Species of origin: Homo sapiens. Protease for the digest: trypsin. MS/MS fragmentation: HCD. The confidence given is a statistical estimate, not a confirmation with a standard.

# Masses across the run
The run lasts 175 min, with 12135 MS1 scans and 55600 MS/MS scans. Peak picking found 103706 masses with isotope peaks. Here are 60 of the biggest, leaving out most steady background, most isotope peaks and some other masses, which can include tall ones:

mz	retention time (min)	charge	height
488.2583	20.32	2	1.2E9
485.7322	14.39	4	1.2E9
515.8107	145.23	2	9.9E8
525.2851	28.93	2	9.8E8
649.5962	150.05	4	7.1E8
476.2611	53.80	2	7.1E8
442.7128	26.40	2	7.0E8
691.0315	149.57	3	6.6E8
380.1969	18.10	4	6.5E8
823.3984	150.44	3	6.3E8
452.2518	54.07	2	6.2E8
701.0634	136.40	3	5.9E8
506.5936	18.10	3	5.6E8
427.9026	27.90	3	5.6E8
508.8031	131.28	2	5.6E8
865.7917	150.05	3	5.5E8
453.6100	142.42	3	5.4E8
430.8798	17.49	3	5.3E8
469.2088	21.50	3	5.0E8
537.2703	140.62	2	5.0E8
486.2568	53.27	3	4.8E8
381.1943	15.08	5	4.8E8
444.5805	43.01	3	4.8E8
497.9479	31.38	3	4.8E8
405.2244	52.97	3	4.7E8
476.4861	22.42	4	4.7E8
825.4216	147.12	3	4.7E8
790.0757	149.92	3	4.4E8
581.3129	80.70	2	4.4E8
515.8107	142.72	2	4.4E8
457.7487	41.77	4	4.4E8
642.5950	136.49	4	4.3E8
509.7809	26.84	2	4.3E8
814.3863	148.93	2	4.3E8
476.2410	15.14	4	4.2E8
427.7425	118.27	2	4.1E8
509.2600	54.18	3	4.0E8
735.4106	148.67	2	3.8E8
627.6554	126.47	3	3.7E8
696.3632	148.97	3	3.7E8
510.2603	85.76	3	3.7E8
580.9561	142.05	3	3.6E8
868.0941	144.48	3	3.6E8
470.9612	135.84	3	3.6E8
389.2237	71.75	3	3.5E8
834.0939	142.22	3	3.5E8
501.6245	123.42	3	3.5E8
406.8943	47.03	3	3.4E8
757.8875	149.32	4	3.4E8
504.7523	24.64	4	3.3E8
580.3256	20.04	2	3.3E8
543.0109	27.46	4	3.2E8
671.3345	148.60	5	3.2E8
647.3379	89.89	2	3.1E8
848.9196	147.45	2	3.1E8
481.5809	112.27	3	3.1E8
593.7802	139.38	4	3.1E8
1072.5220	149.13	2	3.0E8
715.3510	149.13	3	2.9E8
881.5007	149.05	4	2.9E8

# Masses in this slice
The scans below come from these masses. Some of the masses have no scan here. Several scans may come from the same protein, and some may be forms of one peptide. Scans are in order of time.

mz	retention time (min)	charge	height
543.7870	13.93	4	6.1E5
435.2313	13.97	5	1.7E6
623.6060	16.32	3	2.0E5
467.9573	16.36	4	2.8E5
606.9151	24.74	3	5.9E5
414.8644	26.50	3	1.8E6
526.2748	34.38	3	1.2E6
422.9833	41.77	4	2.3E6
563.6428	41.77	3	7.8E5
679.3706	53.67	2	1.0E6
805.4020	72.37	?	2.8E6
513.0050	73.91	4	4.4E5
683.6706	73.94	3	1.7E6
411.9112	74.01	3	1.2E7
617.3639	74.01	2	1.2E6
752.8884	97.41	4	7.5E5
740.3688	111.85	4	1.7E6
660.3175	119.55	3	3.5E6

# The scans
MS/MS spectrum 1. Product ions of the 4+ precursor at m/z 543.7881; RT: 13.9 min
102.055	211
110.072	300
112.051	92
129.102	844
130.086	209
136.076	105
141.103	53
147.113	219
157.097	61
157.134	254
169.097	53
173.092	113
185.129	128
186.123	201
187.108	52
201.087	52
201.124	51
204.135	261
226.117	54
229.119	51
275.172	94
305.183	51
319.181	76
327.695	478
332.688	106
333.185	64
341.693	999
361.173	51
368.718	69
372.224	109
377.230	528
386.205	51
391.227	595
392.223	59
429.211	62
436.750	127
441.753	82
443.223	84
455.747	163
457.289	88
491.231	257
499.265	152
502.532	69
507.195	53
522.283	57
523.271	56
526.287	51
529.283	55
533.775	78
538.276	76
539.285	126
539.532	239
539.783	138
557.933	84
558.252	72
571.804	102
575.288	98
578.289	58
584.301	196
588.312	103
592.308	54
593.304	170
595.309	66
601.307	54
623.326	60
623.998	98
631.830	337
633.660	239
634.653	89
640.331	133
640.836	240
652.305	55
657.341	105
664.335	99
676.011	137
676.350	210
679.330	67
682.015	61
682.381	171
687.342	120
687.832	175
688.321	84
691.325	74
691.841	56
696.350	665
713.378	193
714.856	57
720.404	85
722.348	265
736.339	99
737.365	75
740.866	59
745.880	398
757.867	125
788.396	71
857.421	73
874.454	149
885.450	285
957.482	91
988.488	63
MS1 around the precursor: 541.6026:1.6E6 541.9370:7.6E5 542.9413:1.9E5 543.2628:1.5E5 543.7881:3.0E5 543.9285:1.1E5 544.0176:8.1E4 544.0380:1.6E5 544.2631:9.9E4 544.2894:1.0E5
Fragment ions:
- y1, 147.113
- y2, 204.135
- y3, 275.172
- y8, 874.454
- y11++, 588.312
- y12++, 631.830
- y13++, 696.350
- y14++, 745.880
- b5, 682.381
- b5++, 341.693
- b6++, 391.227
- b7++, 455.747
- b8++, 499.265
- b8+++, 333.185
- b10++, 593.304
- b15++, 885.450
- b18+++, 676.011
- y1-H2O, 129.102
- y1-NH3, 130.086
- y2-H2O, 186.123
- y2-NH3, 187.108
- y4-NH3, 386.205
- y8-NH3, 857.421
- y8-NH3++, 429.211
- y13-H2O++, 687.342
- y13-NH3++, 687.832
- y14-NH3++, 737.365
- b5-H2O++, 332.688
- b9-H2O++, 533.775
- b10-H2O++, 584.301
- b11-H2O++, 640.836
- p-H2O++++, 539.285
- p-NH3++++, 539.532
- internal-LS, 201.124
- internal-VE, 229.119
- E immonium, 102.055
- H immonium, 110.072
- Y immonium, 136.076
- p-NH3++++ isotope, 539.783
- b18+++ isotope, 676.350
Putative peptide: RKPYHVESSTLSNRNQAGK
Conf.: near certain, 99%

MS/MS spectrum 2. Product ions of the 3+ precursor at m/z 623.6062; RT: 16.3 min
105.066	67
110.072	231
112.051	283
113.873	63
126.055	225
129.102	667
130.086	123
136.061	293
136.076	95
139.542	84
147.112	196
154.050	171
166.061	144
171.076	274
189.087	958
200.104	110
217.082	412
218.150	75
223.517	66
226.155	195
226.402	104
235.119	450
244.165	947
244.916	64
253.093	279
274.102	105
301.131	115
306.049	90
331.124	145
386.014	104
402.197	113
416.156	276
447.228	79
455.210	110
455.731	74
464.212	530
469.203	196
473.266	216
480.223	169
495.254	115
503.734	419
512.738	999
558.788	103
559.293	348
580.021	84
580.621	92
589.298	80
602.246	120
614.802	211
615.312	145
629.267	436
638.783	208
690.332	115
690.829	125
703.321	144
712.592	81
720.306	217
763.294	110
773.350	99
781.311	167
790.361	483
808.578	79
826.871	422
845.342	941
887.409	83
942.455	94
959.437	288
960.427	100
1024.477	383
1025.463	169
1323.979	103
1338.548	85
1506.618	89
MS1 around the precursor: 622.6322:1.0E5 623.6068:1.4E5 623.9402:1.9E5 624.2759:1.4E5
Fragment ions:
- y1, 147.112
- y2, 244.165
- y5, 473.266
- y7, 703.321
- y8, 790.361
- y9++, 464.212
- y10, 1024.477
- y10++, 512.738
- y12++, 638.783
- y13++, 720.306
- y16++, 826.871
- b2, 217.082
- b3, 274.102
- b4, 331.124
- b8, 845.342
- y1-H2O, 129.102
- y1-NH3, 130.086
- y2-H2O, 226.155
- y9-H2O++, 455.210
- y10-H2O++, 503.734
- a2, 189.087
- internal-PH, 235.119
- internal-HD, 253.093
- internal-YH, 301.131
- internal-YHD, 416.156
- H immonium, 110.072
- Y immonium, 136.076
Putative peptide: SEGGVYHDPHSDDGTAPK
Conf.: near certain, 99%

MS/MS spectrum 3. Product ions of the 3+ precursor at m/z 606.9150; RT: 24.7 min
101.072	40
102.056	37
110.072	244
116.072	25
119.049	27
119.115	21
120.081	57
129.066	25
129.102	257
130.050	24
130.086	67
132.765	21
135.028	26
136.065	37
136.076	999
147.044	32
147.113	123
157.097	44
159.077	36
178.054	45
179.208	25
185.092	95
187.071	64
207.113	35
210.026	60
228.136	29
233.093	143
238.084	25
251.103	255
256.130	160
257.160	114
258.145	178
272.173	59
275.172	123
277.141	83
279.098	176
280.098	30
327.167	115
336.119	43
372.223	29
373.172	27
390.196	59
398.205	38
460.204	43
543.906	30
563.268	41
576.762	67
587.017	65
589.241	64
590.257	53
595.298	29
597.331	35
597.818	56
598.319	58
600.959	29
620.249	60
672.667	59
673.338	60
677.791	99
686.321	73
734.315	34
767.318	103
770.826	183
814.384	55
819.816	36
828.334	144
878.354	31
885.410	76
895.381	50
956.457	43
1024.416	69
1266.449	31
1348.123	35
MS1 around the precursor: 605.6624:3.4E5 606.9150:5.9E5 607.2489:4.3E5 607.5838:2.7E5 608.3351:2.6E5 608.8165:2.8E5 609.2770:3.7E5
Fragment ions:
- y1, 147.113
- y2, 275.172
- y3, 390.196
- y5, 620.249
- y6, 767.318
- y7, 895.381
- y8, 1024.416
- y9++, 576.762
- y11++, 677.791
- y13++, 770.826
- y14++, 828.334
- b2, 279.098
- b3, 336.119
- y1-H2O, 129.102
- y1-NH3, 130.086
- y2-H2O, 257.160
- y2-NH3, 258.145
- y3-NH3, 373.172
- y7-NH3, 878.354
- y14-NH3++, 819.816
- a2, 251.103
- internal-GE-CO, 159.077
- internal-GE, 187.071
- internal-ESDK, 460.204
- Q immonium, 101.072
- E immonium, 102.056
- F immonium, 120.081
- Y immonium, 136.076
Putative peptide: YDGESDKEQFDDDQK
Conf.: near certain, 99%

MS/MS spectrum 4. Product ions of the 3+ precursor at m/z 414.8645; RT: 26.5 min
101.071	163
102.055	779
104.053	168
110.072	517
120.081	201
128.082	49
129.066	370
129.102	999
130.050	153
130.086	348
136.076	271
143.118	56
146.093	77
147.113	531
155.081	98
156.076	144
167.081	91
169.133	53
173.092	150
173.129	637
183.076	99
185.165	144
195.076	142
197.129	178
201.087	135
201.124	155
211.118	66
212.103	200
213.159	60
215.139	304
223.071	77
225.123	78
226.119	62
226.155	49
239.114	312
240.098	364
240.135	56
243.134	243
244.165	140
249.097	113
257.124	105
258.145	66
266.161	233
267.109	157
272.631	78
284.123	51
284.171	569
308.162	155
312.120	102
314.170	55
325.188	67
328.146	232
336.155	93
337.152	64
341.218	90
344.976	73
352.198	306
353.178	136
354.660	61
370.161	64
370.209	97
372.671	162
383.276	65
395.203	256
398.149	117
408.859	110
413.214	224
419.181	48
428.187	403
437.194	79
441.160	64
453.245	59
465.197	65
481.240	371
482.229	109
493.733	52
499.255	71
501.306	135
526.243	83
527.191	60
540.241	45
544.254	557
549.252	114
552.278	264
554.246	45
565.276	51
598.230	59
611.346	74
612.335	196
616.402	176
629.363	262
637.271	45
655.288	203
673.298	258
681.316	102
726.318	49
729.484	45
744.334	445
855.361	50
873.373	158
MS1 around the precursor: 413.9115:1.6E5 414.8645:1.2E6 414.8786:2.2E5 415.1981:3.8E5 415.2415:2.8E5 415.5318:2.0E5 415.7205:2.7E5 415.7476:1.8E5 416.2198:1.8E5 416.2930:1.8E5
Fragment ions:
- y1, 147.113
- y2, 284.171
- y3, 413.214
- y4, 544.254
- y4++, 272.631
- y5, 673.298
- y5++, 337.152
- y6, 744.334
- y6++, 372.671
- y7, 873.373
- y7++, 437.194
- y8++, 493.733
- b2, 257.124
- b3, 370.209
- b4, 499.255
- y1-H2O, 129.102
- y1-NH3, 130.086
- y2-H2O, 266.161
- y3-H2O, 395.203
- y4-H2O, 526.243
- y5-H2O, 655.288
- y5-H2O++, 328.146
- y6-H2O, 726.318
- y7-H2O, 855.361
- y7-H2O++, 428.187
- y9-NH3++, 549.252
- b2-H2O, 239.114
- b2-NH3, 240.098
- b3-H2O, 352.198
- b3-NH3, 353.178
- b4-H2O, 481.240
- b4-NH3, 482.229
- b5-H2O, 552.278
- b6-H2O, 681.316
- a1, 101.071
- p-H2O+++, 408.859
- internal-EA-CO, 173.092
- internal-EA-H2O, 183.076
- internal-EA, 201.087
- internal-LE-CO, 215.139
- internal-LE-H2O, 225.123
- internal-LE, 243.134
- internal-EH-H2O, 249.097
- internal-EH, 267.109
- internal-LEA, 314.170
- internal-MEH, 398.149
- internal-EMEH, 527.191
- E immonium, 102.055
- M immonium, 104.053
- H immonium, 110.072
Putative peptide: QQLEAEMEHK
Conf.: near certain, 99%

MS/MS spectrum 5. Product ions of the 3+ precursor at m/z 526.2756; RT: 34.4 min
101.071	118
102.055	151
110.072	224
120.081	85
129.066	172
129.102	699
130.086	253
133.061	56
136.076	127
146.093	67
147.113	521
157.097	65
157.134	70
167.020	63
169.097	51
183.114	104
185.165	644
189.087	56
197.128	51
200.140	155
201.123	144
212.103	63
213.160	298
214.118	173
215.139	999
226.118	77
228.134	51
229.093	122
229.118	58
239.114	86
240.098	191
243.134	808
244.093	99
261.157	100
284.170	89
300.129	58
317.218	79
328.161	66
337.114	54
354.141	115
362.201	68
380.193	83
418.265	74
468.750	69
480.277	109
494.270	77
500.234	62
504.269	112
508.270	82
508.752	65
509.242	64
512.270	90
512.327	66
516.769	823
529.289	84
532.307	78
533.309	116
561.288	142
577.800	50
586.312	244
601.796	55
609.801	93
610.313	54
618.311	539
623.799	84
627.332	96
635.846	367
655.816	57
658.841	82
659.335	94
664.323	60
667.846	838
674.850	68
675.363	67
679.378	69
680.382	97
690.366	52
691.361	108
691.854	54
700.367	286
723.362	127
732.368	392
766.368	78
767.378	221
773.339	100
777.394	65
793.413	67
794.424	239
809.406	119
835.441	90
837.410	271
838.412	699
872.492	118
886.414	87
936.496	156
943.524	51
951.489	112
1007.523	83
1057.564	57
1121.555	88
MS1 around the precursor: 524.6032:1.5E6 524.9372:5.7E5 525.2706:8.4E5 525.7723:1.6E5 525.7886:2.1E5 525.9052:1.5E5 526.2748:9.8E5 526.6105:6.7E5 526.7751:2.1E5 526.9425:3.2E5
Fragment ions:
- y1, 147.113
- y2, 261.157
- y3, 362.201
- y4, 509.242
- y7, 835.441
- y8, 936.496
- y8++, 468.750
- y9, 1007.523
- y9++, 504.269
- y10, 1121.555
- y10++, 561.288
- y11++, 618.311
- y12++, 667.846
- y13++, 732.368
- b2, 243.134
- b12++, 658.841
- y1-H2O, 129.102
- y1-NH3, 130.086
- y8-CH4SO, 872.492
- y10-CH4SO++, 529.289
- y11-CH4SO++, 586.312
- y11-NH3++, 609.801
- y12-CH4SO++, 635.846
- y12-NH3++, 659.335
- y13-CH4SO++, 700.367
- y13-H2O++, 723.362
- b9-H2O, 951.489
- a2, 215.139
- internal-NNA, 300.129
- internal-VNN, 328.161
- E immonium, 102.055
Putative peptide: IEVNNATARVM(+15.99)TNK
Conf.: near certain, 99%

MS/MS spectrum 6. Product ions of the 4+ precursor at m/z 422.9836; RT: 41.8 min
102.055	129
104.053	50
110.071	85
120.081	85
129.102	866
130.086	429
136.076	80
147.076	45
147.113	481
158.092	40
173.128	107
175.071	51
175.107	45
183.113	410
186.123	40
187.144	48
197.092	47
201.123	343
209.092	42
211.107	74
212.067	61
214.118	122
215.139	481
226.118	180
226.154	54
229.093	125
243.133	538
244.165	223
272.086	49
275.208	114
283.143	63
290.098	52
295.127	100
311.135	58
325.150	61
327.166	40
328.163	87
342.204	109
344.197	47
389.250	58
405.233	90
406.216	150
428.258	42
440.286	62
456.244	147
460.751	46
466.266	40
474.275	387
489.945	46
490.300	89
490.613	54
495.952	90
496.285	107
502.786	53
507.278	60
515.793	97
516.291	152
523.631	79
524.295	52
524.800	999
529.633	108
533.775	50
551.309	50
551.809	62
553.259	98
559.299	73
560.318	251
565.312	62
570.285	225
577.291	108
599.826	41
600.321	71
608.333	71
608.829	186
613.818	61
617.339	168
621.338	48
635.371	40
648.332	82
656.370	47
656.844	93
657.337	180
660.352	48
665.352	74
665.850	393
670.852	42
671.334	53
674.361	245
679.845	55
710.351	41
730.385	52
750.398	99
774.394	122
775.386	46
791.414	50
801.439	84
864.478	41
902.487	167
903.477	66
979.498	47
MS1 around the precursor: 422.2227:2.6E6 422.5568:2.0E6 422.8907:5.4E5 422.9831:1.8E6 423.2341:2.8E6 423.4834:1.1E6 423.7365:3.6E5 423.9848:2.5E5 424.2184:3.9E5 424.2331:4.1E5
Compared with scan 5, this peptide measures about 112.10 Da heavier. Shared peaks include scan 5's b2 and y1. Moved by the same mass, divided by the ion's charge: that scan's y4 to 621.338 (y5 here), y8++ to 524.800 (y9++ here), y9++ to 560.318 (y10++ here), y10++ to 617.339 (y11++ here), y11++ to 674.361 (y12++ here).
Fragment ions:
- y1, 147.113
- y2, 275.208
- y3, 389.250
- y4, 490.300
- y5, 621.338
- y8++, 474.275
- y9++, 524.800
- y10++, 560.318
- y11++, 617.339
- y12++, 674.361
- b2, 243.133
- b3, 342.204
- b4, 456.244
- b5, 570.285
- y1-H2O, 129.102
- y1-NH3, 130.086
- y9-H2O++, 515.793
- y9-NH3++, 516.291
- y10-H2O++, 551.309
- y10-NH3++, 551.809
- y11-H2O++, 608.333
- y11-NH3++, 608.829
- y12-H2O++, 665.352
- y12-NH3++, 665.850
- b5-NH3, 553.259
- a2, 215.139
- internal-VN-CO, 186.123
- internal-VN, 214.118
- internal-NN, 229.093
- internal-VNN, 328.163
- internal-TARV, 428.258
- E immonium, 102.055
- M immonium, 104.053
Putative peptide: IEVNNATARVMTNKK
Conf.: near certain, 99%

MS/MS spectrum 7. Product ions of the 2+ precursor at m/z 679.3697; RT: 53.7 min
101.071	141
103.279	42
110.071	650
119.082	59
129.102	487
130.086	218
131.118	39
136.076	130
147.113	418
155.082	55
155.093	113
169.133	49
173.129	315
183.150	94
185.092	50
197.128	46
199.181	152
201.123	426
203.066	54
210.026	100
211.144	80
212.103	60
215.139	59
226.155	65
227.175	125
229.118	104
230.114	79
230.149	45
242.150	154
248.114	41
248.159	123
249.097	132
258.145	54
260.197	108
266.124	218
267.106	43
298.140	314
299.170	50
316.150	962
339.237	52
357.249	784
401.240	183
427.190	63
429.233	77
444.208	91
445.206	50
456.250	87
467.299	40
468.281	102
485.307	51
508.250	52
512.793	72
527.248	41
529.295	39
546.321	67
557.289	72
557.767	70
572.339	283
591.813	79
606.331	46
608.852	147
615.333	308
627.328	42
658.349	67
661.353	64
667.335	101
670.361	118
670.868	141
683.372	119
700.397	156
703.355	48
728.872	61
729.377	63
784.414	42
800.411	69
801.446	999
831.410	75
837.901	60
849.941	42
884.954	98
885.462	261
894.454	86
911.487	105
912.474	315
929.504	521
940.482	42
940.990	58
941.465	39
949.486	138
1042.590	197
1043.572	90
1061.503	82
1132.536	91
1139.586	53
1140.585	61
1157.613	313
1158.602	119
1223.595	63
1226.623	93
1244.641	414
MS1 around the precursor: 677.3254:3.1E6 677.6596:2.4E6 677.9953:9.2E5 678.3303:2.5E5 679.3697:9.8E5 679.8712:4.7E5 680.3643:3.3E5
Fragment ions:
- y1, 147.113
- y2, 260.197
- y3, 357.249
- y4, 485.307
- y5, 572.339
- y6, 700.397
- y7, 801.446
- y8, 929.504
- y9, 1042.590
- y10, 1157.613
- y11, 1244.641
- b2, 201.123
- b3, 316.150
- b4, 429.233
- b5, 557.289
- y1-H2O, 129.102
- y1-NH3, 130.086
- y3-H2O, 339.237
- y4-H2O, 467.299
- y4-NH3, 468.281
- y6-NH3, 683.372
- y7-NH3, 784.414
- y8-H2O, 911.487
- y8-NH3, 912.474
- y8-H2O++, 456.250
- y9-H2O++, 512.793
- y10-NH3, 1140.585
- b3-H2O, 298.140
- a2, 173.129
- a4, 401.240
- a5, 529.295
- p-H2O++, 670.361
- internal-PL-CO, 183.150
- internal-SD, 203.066
- internal-PL, 211.144
- internal-QT-H2O, 212.103
- internal-DL, 229.118
- internal-QT, 230.114
- internal-LQ, 242.150
- internal-SDLQ, 444.208
- internal-QTQS, 445.206
- Q immonium, 101.071
- p-H2O++ isotope, 670.868
Putative peptide: ISDLQTQSQPLK
Conf.: near certain, 99%

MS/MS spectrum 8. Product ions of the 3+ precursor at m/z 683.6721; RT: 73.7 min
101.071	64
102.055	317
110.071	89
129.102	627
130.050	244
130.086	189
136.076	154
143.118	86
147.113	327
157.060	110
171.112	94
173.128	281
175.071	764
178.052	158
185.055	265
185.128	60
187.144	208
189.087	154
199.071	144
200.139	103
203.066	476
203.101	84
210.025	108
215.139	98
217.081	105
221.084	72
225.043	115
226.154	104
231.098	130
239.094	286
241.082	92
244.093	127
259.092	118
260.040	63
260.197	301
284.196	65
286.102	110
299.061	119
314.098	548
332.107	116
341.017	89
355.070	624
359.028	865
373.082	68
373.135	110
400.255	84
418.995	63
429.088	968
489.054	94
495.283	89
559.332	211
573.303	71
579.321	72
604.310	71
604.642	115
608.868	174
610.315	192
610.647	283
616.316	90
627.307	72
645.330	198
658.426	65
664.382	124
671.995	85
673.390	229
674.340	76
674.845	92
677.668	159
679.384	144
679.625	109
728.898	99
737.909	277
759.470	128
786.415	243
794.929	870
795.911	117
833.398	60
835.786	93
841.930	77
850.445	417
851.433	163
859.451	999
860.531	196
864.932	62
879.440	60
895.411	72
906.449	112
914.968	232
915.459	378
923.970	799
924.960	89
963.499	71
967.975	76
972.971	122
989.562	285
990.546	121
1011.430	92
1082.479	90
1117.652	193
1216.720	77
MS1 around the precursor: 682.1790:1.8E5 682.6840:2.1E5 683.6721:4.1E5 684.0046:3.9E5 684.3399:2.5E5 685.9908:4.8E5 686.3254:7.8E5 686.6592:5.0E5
Fragment ions:
- y1, 147.113
- y2, 260.197
- y5, 658.426
- y6, 759.470
- y7, 860.531
- y8, 989.562
- y8++, 495.283
- y9, 1117.652
- y9++, 559.332
- y10, 1216.720
- y10++, 608.868
- y11++, 673.390
- y12++, 737.909
- y13++, 794.929
- y14++, 859.451
- y14+++, 573.303
- y15++, 923.970
- y15+++, 616.316
- y16+++, 645.330
- b2, 203.066
- b3, 332.107
- b15++, 895.411
- y1-H2O, 129.102
- y1-NH3, 130.086
- y11-H2O++, 664.382
- y12-H2O++, 728.898
- y13-NH3++, 786.415
- y14-H2O++, 850.445
- y15-H2O++, 914.968
- y15-NH3++, 915.459
- b2-H2O, 185.055
- b3-H2O, 314.098
- a2, 175.071
- p-H2O+++, 677.668
- internal-TL-CO, 187.144
- internal-SE-CO, 189.087
- internal-SE-H2O, 199.071
- internal-TT, 203.101
- internal-TL, 215.139
- internal-SE, 217.081
- internal-ET, 231.098
- internal-EE-H2O, 241.082
- internal-EN, 244.093
- internal-EE, 259.092
- internal-EEN, 373.135
- E immonium, 102.055
Putative peptide: DSEENEEVKETTLRELK
Conf.: near certain, 99%

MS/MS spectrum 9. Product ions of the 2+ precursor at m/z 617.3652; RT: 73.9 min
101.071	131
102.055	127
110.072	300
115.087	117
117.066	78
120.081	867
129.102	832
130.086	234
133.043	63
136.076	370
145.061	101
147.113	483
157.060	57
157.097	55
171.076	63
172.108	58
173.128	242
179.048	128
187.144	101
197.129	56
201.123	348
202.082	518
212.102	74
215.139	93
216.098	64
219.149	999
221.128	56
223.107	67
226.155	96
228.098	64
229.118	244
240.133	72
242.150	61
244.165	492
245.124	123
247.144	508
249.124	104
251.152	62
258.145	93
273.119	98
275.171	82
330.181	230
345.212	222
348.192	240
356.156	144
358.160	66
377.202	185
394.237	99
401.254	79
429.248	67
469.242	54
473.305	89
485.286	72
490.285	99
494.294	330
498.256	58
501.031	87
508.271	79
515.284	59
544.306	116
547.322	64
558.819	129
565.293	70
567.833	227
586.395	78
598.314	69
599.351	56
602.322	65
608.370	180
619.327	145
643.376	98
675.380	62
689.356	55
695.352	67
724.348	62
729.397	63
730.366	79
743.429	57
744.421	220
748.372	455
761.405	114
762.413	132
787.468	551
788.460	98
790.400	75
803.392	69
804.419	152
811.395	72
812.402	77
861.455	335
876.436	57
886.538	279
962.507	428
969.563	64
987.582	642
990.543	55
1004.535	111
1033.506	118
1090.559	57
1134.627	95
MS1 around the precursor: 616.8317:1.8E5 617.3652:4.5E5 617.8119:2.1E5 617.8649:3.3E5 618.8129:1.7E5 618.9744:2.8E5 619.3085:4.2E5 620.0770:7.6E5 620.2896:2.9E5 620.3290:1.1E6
Fragment ions:
- y1, 147.113
- y2, 244.165
- y3, 345.212
- y4, 473.305
- y5, 586.395
- y7, 787.468
- y7++, 394.237
- y8, 886.538
- y9, 987.582
- y9++, 494.294
- y10++, 567.833
- b2, 247.144
- b3, 348.192
- b10++, 544.306
- y1-H2O, 129.102
- y1-NH3, 130.086
- y2-H2O, 226.155
- y9-H2O, 969.563
- y9-H2O++, 485.286
- y10-H2O++, 558.819
- b3-H2O, 330.181
- b4-H2O, 429.248
- a2, 219.149
- internal-TV-CO, 173.128
- internal-TV, 201.123
- internal-FT-CO, 221.128
- internal-FT, 249.124
- F immonium, 120.081
Putative peptide: VFTVSNIKTPK
Conf.: near certain, 99%
Likely interfering peptide: SGGATIEELTEK/2 at m/z 617.81, with b2 145.061, b3 202.082, b4 273.119, y3 377.202, y4 490.285, y5 619.327, y6 748.372, y7 861.455, y8 962.507, y10 1090.559

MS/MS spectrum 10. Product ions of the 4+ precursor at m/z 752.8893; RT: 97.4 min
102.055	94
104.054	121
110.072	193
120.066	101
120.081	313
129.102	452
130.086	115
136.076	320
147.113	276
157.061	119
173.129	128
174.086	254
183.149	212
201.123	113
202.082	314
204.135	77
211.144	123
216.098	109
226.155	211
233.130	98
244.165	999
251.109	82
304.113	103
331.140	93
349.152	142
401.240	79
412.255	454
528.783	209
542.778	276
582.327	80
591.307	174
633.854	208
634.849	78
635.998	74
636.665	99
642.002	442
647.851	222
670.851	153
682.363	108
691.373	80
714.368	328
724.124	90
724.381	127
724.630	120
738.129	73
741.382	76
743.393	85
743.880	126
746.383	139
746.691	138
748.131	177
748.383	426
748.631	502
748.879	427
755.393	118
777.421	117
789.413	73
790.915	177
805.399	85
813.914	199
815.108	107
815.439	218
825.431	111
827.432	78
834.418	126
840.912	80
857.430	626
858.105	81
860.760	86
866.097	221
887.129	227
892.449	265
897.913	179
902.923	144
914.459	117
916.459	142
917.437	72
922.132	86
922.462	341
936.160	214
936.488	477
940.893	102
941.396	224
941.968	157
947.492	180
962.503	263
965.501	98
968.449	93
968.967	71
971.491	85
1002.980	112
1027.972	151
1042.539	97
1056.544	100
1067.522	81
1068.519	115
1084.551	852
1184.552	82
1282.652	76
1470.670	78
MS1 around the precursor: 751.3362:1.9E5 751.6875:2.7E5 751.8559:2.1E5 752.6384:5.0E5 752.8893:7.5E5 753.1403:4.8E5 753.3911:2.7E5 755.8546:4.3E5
Fragment ions:
- y1, 147.113
- y2, 244.165
- y4, 412.255
- y13++, 670.851
- y14++, 714.368
- y16++, 813.914
- y17++, 857.430
- y19++, 962.503
- y19+++, 642.002
- y22+++, 777.421
- y23+++, 815.108
- y25+++, 887.129
- y26+++, 936.160
- y27++++, 724.124
- b2, 202.082
- b3, 349.152
- b7, 834.418
- b8, 947.492
- b9, 1084.551
- b9++, 542.778
- b10++, 591.307
- b11++, 647.851
- b12++, 691.373
- b13++, 755.393
- b14++, 790.915
- b24+++, 866.097
- b26+++, 922.132
- y1-H2O, 129.102
- y1-NH3, 130.086
- y2-H2O, 226.155
- y15-NH3++, 741.382
- y16-NH3++, 805.399
- b3-H2O, 331.140
- b9-NH3, 1067.522
- b12-H2O++, 682.363
- b13-H2O++, 746.383
- b15-H2O++, 825.431
- a2, 174.086
- p-H2O++++, 748.131
- p-NH3++++, 748.383
- internal-LS-CO, 173.129
- internal-PL-CO, 183.149
- internal-LS, 201.123
- internal-PL, 211.144
- internal-SQ, 216.098
- E immonium, 102.055
- H immonium, 110.072
- F immonium, 120.081
- y27++++ isotope, 724.381
- y27++++ 2nd isotope, 724.630
- p-NH3++++ isotope, 748.631
- p-NH3++++ 2nd isotope, 748.879
- y23+++ isotope, 815.439
- b26+++ isotope, 922.462
- y26+++ isotope, 936.488
- b9-NH3 isotope, 1068.519
Putative peptide: NSFSEIRIHPLSQASGGSSNIRQEPAPK via the M+1 peak
Conf.: near certain, 99%

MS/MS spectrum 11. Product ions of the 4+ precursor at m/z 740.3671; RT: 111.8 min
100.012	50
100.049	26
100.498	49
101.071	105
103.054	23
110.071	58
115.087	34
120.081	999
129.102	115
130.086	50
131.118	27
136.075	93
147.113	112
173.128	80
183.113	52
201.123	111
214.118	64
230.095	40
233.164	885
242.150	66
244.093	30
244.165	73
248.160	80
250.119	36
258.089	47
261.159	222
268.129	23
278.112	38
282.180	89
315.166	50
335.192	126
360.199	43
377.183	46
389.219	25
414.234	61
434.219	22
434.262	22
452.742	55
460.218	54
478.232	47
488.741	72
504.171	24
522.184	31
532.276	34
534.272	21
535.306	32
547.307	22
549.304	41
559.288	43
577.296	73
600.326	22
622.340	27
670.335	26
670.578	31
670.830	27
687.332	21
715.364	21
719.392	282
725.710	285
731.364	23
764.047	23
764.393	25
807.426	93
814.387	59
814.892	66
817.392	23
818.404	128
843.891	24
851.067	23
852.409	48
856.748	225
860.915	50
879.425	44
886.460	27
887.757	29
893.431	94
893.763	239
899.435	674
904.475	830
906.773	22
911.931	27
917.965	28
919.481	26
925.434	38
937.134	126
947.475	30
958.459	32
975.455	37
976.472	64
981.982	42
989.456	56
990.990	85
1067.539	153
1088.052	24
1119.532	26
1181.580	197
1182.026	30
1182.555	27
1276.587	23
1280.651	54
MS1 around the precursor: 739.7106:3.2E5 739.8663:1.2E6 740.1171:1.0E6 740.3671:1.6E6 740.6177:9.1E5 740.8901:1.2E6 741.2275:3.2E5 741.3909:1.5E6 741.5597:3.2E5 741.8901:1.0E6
Fragment ions:
- y1, 147.113
- y2, 248.160
- y3, 335.192
- y4, 434.262
- y5, 535.306
- y6, 622.340
- y7, 719.392
- y7++, 360.199
- y8, 879.425
- y9, 976.472
- y9++, 488.741
- y20++, 1088.052
- y20+++, 725.710
- y21+++, 764.047
- y22+++, 818.404
- y23+++, 856.748
- y24+++, 899.435
- y25+++, 937.134
- b2, 261.159
- b3, 389.219
- b16++, 947.475
- b17++, 990.990
- b19++, 1119.532
- y1-H2O, 129.102
- y1-NH3, 130.086
- y9-H2O, 958.459
- b17-H2O++, 981.982
- a2, 233.164
- internal-LS-CO, 173.128
- internal-LS-H2O, 183.113
- internal-LS, 201.123
- internal-PC(+57.02)-CO, 230.095
- internal-LQ, 242.150
- internal-QD, 244.093
- internal-PC(+57.02), 258.089
- internal-QDYD, 522.184
- Q immonium, 101.071
- F immonium, 120.081
- Y immonium, 136.075
Putative peptide: FLQDYDIRTGNTREALSPC(+57.02)PSTVSTK via the M+2 peak
Conf.: near certain, 99%

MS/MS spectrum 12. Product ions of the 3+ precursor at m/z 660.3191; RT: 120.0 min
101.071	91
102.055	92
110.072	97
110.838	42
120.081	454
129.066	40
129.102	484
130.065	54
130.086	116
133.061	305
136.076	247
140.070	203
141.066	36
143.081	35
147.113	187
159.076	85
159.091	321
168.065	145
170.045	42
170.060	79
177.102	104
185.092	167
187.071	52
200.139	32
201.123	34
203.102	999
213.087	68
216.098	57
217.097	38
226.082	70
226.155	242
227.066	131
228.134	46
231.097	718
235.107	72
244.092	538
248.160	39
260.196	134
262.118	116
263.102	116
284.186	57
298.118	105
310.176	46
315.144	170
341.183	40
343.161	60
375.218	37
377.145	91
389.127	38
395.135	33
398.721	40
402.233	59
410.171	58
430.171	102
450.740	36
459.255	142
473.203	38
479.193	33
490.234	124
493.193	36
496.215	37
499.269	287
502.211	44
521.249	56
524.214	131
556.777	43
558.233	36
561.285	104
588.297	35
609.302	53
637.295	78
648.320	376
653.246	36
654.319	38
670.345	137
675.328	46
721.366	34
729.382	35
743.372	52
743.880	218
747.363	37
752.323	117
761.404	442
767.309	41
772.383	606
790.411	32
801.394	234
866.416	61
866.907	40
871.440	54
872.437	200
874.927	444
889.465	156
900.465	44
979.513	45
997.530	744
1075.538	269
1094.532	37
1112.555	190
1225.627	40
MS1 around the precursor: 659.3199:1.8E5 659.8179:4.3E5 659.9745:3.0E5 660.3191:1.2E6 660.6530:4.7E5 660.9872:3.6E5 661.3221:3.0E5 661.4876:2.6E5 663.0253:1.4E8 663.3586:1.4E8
Fragment ions:
- y1, 147.113
- y2, 248.160
- y4, 402.233
- y5, 459.255
- y6, 588.297
- y7, 675.328
- y8, 772.383
- y9++, 450.740
- y10, 997.530
- y10++, 499.269
- y11, 1112.555
- y11++, 556.777
- y13++, 670.345
- y14++, 743.880
- y15++, 801.394
- y16++, 874.927
- b2, 231.097
- b4, 493.193
- y1-H2O, 129.102
- y1-NH3, 130.086
- y10-H2O, 979.513
- y16-NH3++, 866.416
- b2-H2O, 213.087
- a2, 203.102
- p-H2O+++, 654.319
- internal-GT-H2O, 141.066
- internal-GT, 159.076
- internal-PS, 185.092
- internal-EG, 187.071
- internal-NI-CO, 200.139
- internal-PK, 226.155
- internal-NI, 228.134
- internal-FD-CO, 235.107
- internal-FN, 262.118
- internal-FD, 263.102
- internal-DPK, 341.183
- internal-NID, 343.161
- internal-DFN, 377.145
- internal-FDF, 410.171
- internal-FDFN, 524.214
- E immonium, 102.055
- F immonium, 120.081
Putative peptide: TEFDFNIDPKPSEGPGTK
Conf.: near certain, 99%

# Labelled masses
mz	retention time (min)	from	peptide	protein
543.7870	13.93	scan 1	RKPYHVESSTLSNRNQAGK	CDKL5
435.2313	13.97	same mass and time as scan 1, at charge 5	RKPYHVESSTLSNRNQAGK	CDKL5
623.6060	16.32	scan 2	SEGGVYHDPHSDDGTAPK	CDKL5
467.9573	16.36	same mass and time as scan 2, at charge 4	SEGGVYHDPHSDDGTAPK	CDKL5
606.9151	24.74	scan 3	YDGESDKEQFDDDQK	CAMSAP2
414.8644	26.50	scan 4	QQLEAEMEHK	CAMSAP2
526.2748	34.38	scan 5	IEVNNATARVM(+15.99)TNK	RBFOX2 (or a close relative)
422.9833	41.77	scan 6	IEVNNATARVMTNKK	RBFOX2 (or a close relative)
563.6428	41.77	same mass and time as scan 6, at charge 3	IEVNNATARVMTNKK	RBFOX2 (or a close relative)
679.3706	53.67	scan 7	ISDLQTQSQPLK	CDKL5
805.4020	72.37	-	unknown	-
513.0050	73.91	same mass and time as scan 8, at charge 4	DSEENEEVKETTLRELK	CDKL5
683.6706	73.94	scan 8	DSEENEEVKETTLRELK	CDKL5
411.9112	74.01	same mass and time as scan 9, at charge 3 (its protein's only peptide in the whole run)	VFTVSNIKTPK	SV2B (rests on one peptide)
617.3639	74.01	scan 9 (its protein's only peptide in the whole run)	VFTVSNIKTPK	SV2B (rests on one peptide)
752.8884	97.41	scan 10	NSFSEIRIHPLSQASGGSSNIRQEPAPK via the M+1 peak	CDKL5
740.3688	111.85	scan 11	FLQDYDIRTGNTREALSPC(+57.02)PSTVSTK via the M+2 peak	CAMSAP2
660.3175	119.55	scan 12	TEFDFNIDPKPSEGPGTK	CDKL5

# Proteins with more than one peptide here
- Scans 1, 2, 7, 8, 10 and 12: 6 peptides of Cyclin-dependent kinase-like 5 (CDKL5, O76039). These scans cover residues 46-62, 313-331, 415-432, 681-698, 826-837 and 869-896 of its 960 residues.
- Scans 3, 4 and 11: 3 peptides of Calmodulin-regulated spectrin-associated protein 2 (CAMSAP2, Q08AD1). These scans cover residues 657-682, 1144-1158 and 1198-1207 of its 1489 residues.
- Scans 5 and 6: 2 peptides of RNA binding protein fox-1 homolog 2 (RBFOX2, O43251). These scans cover residues 190-204 of its 390 residues. Each could also come from a close relative.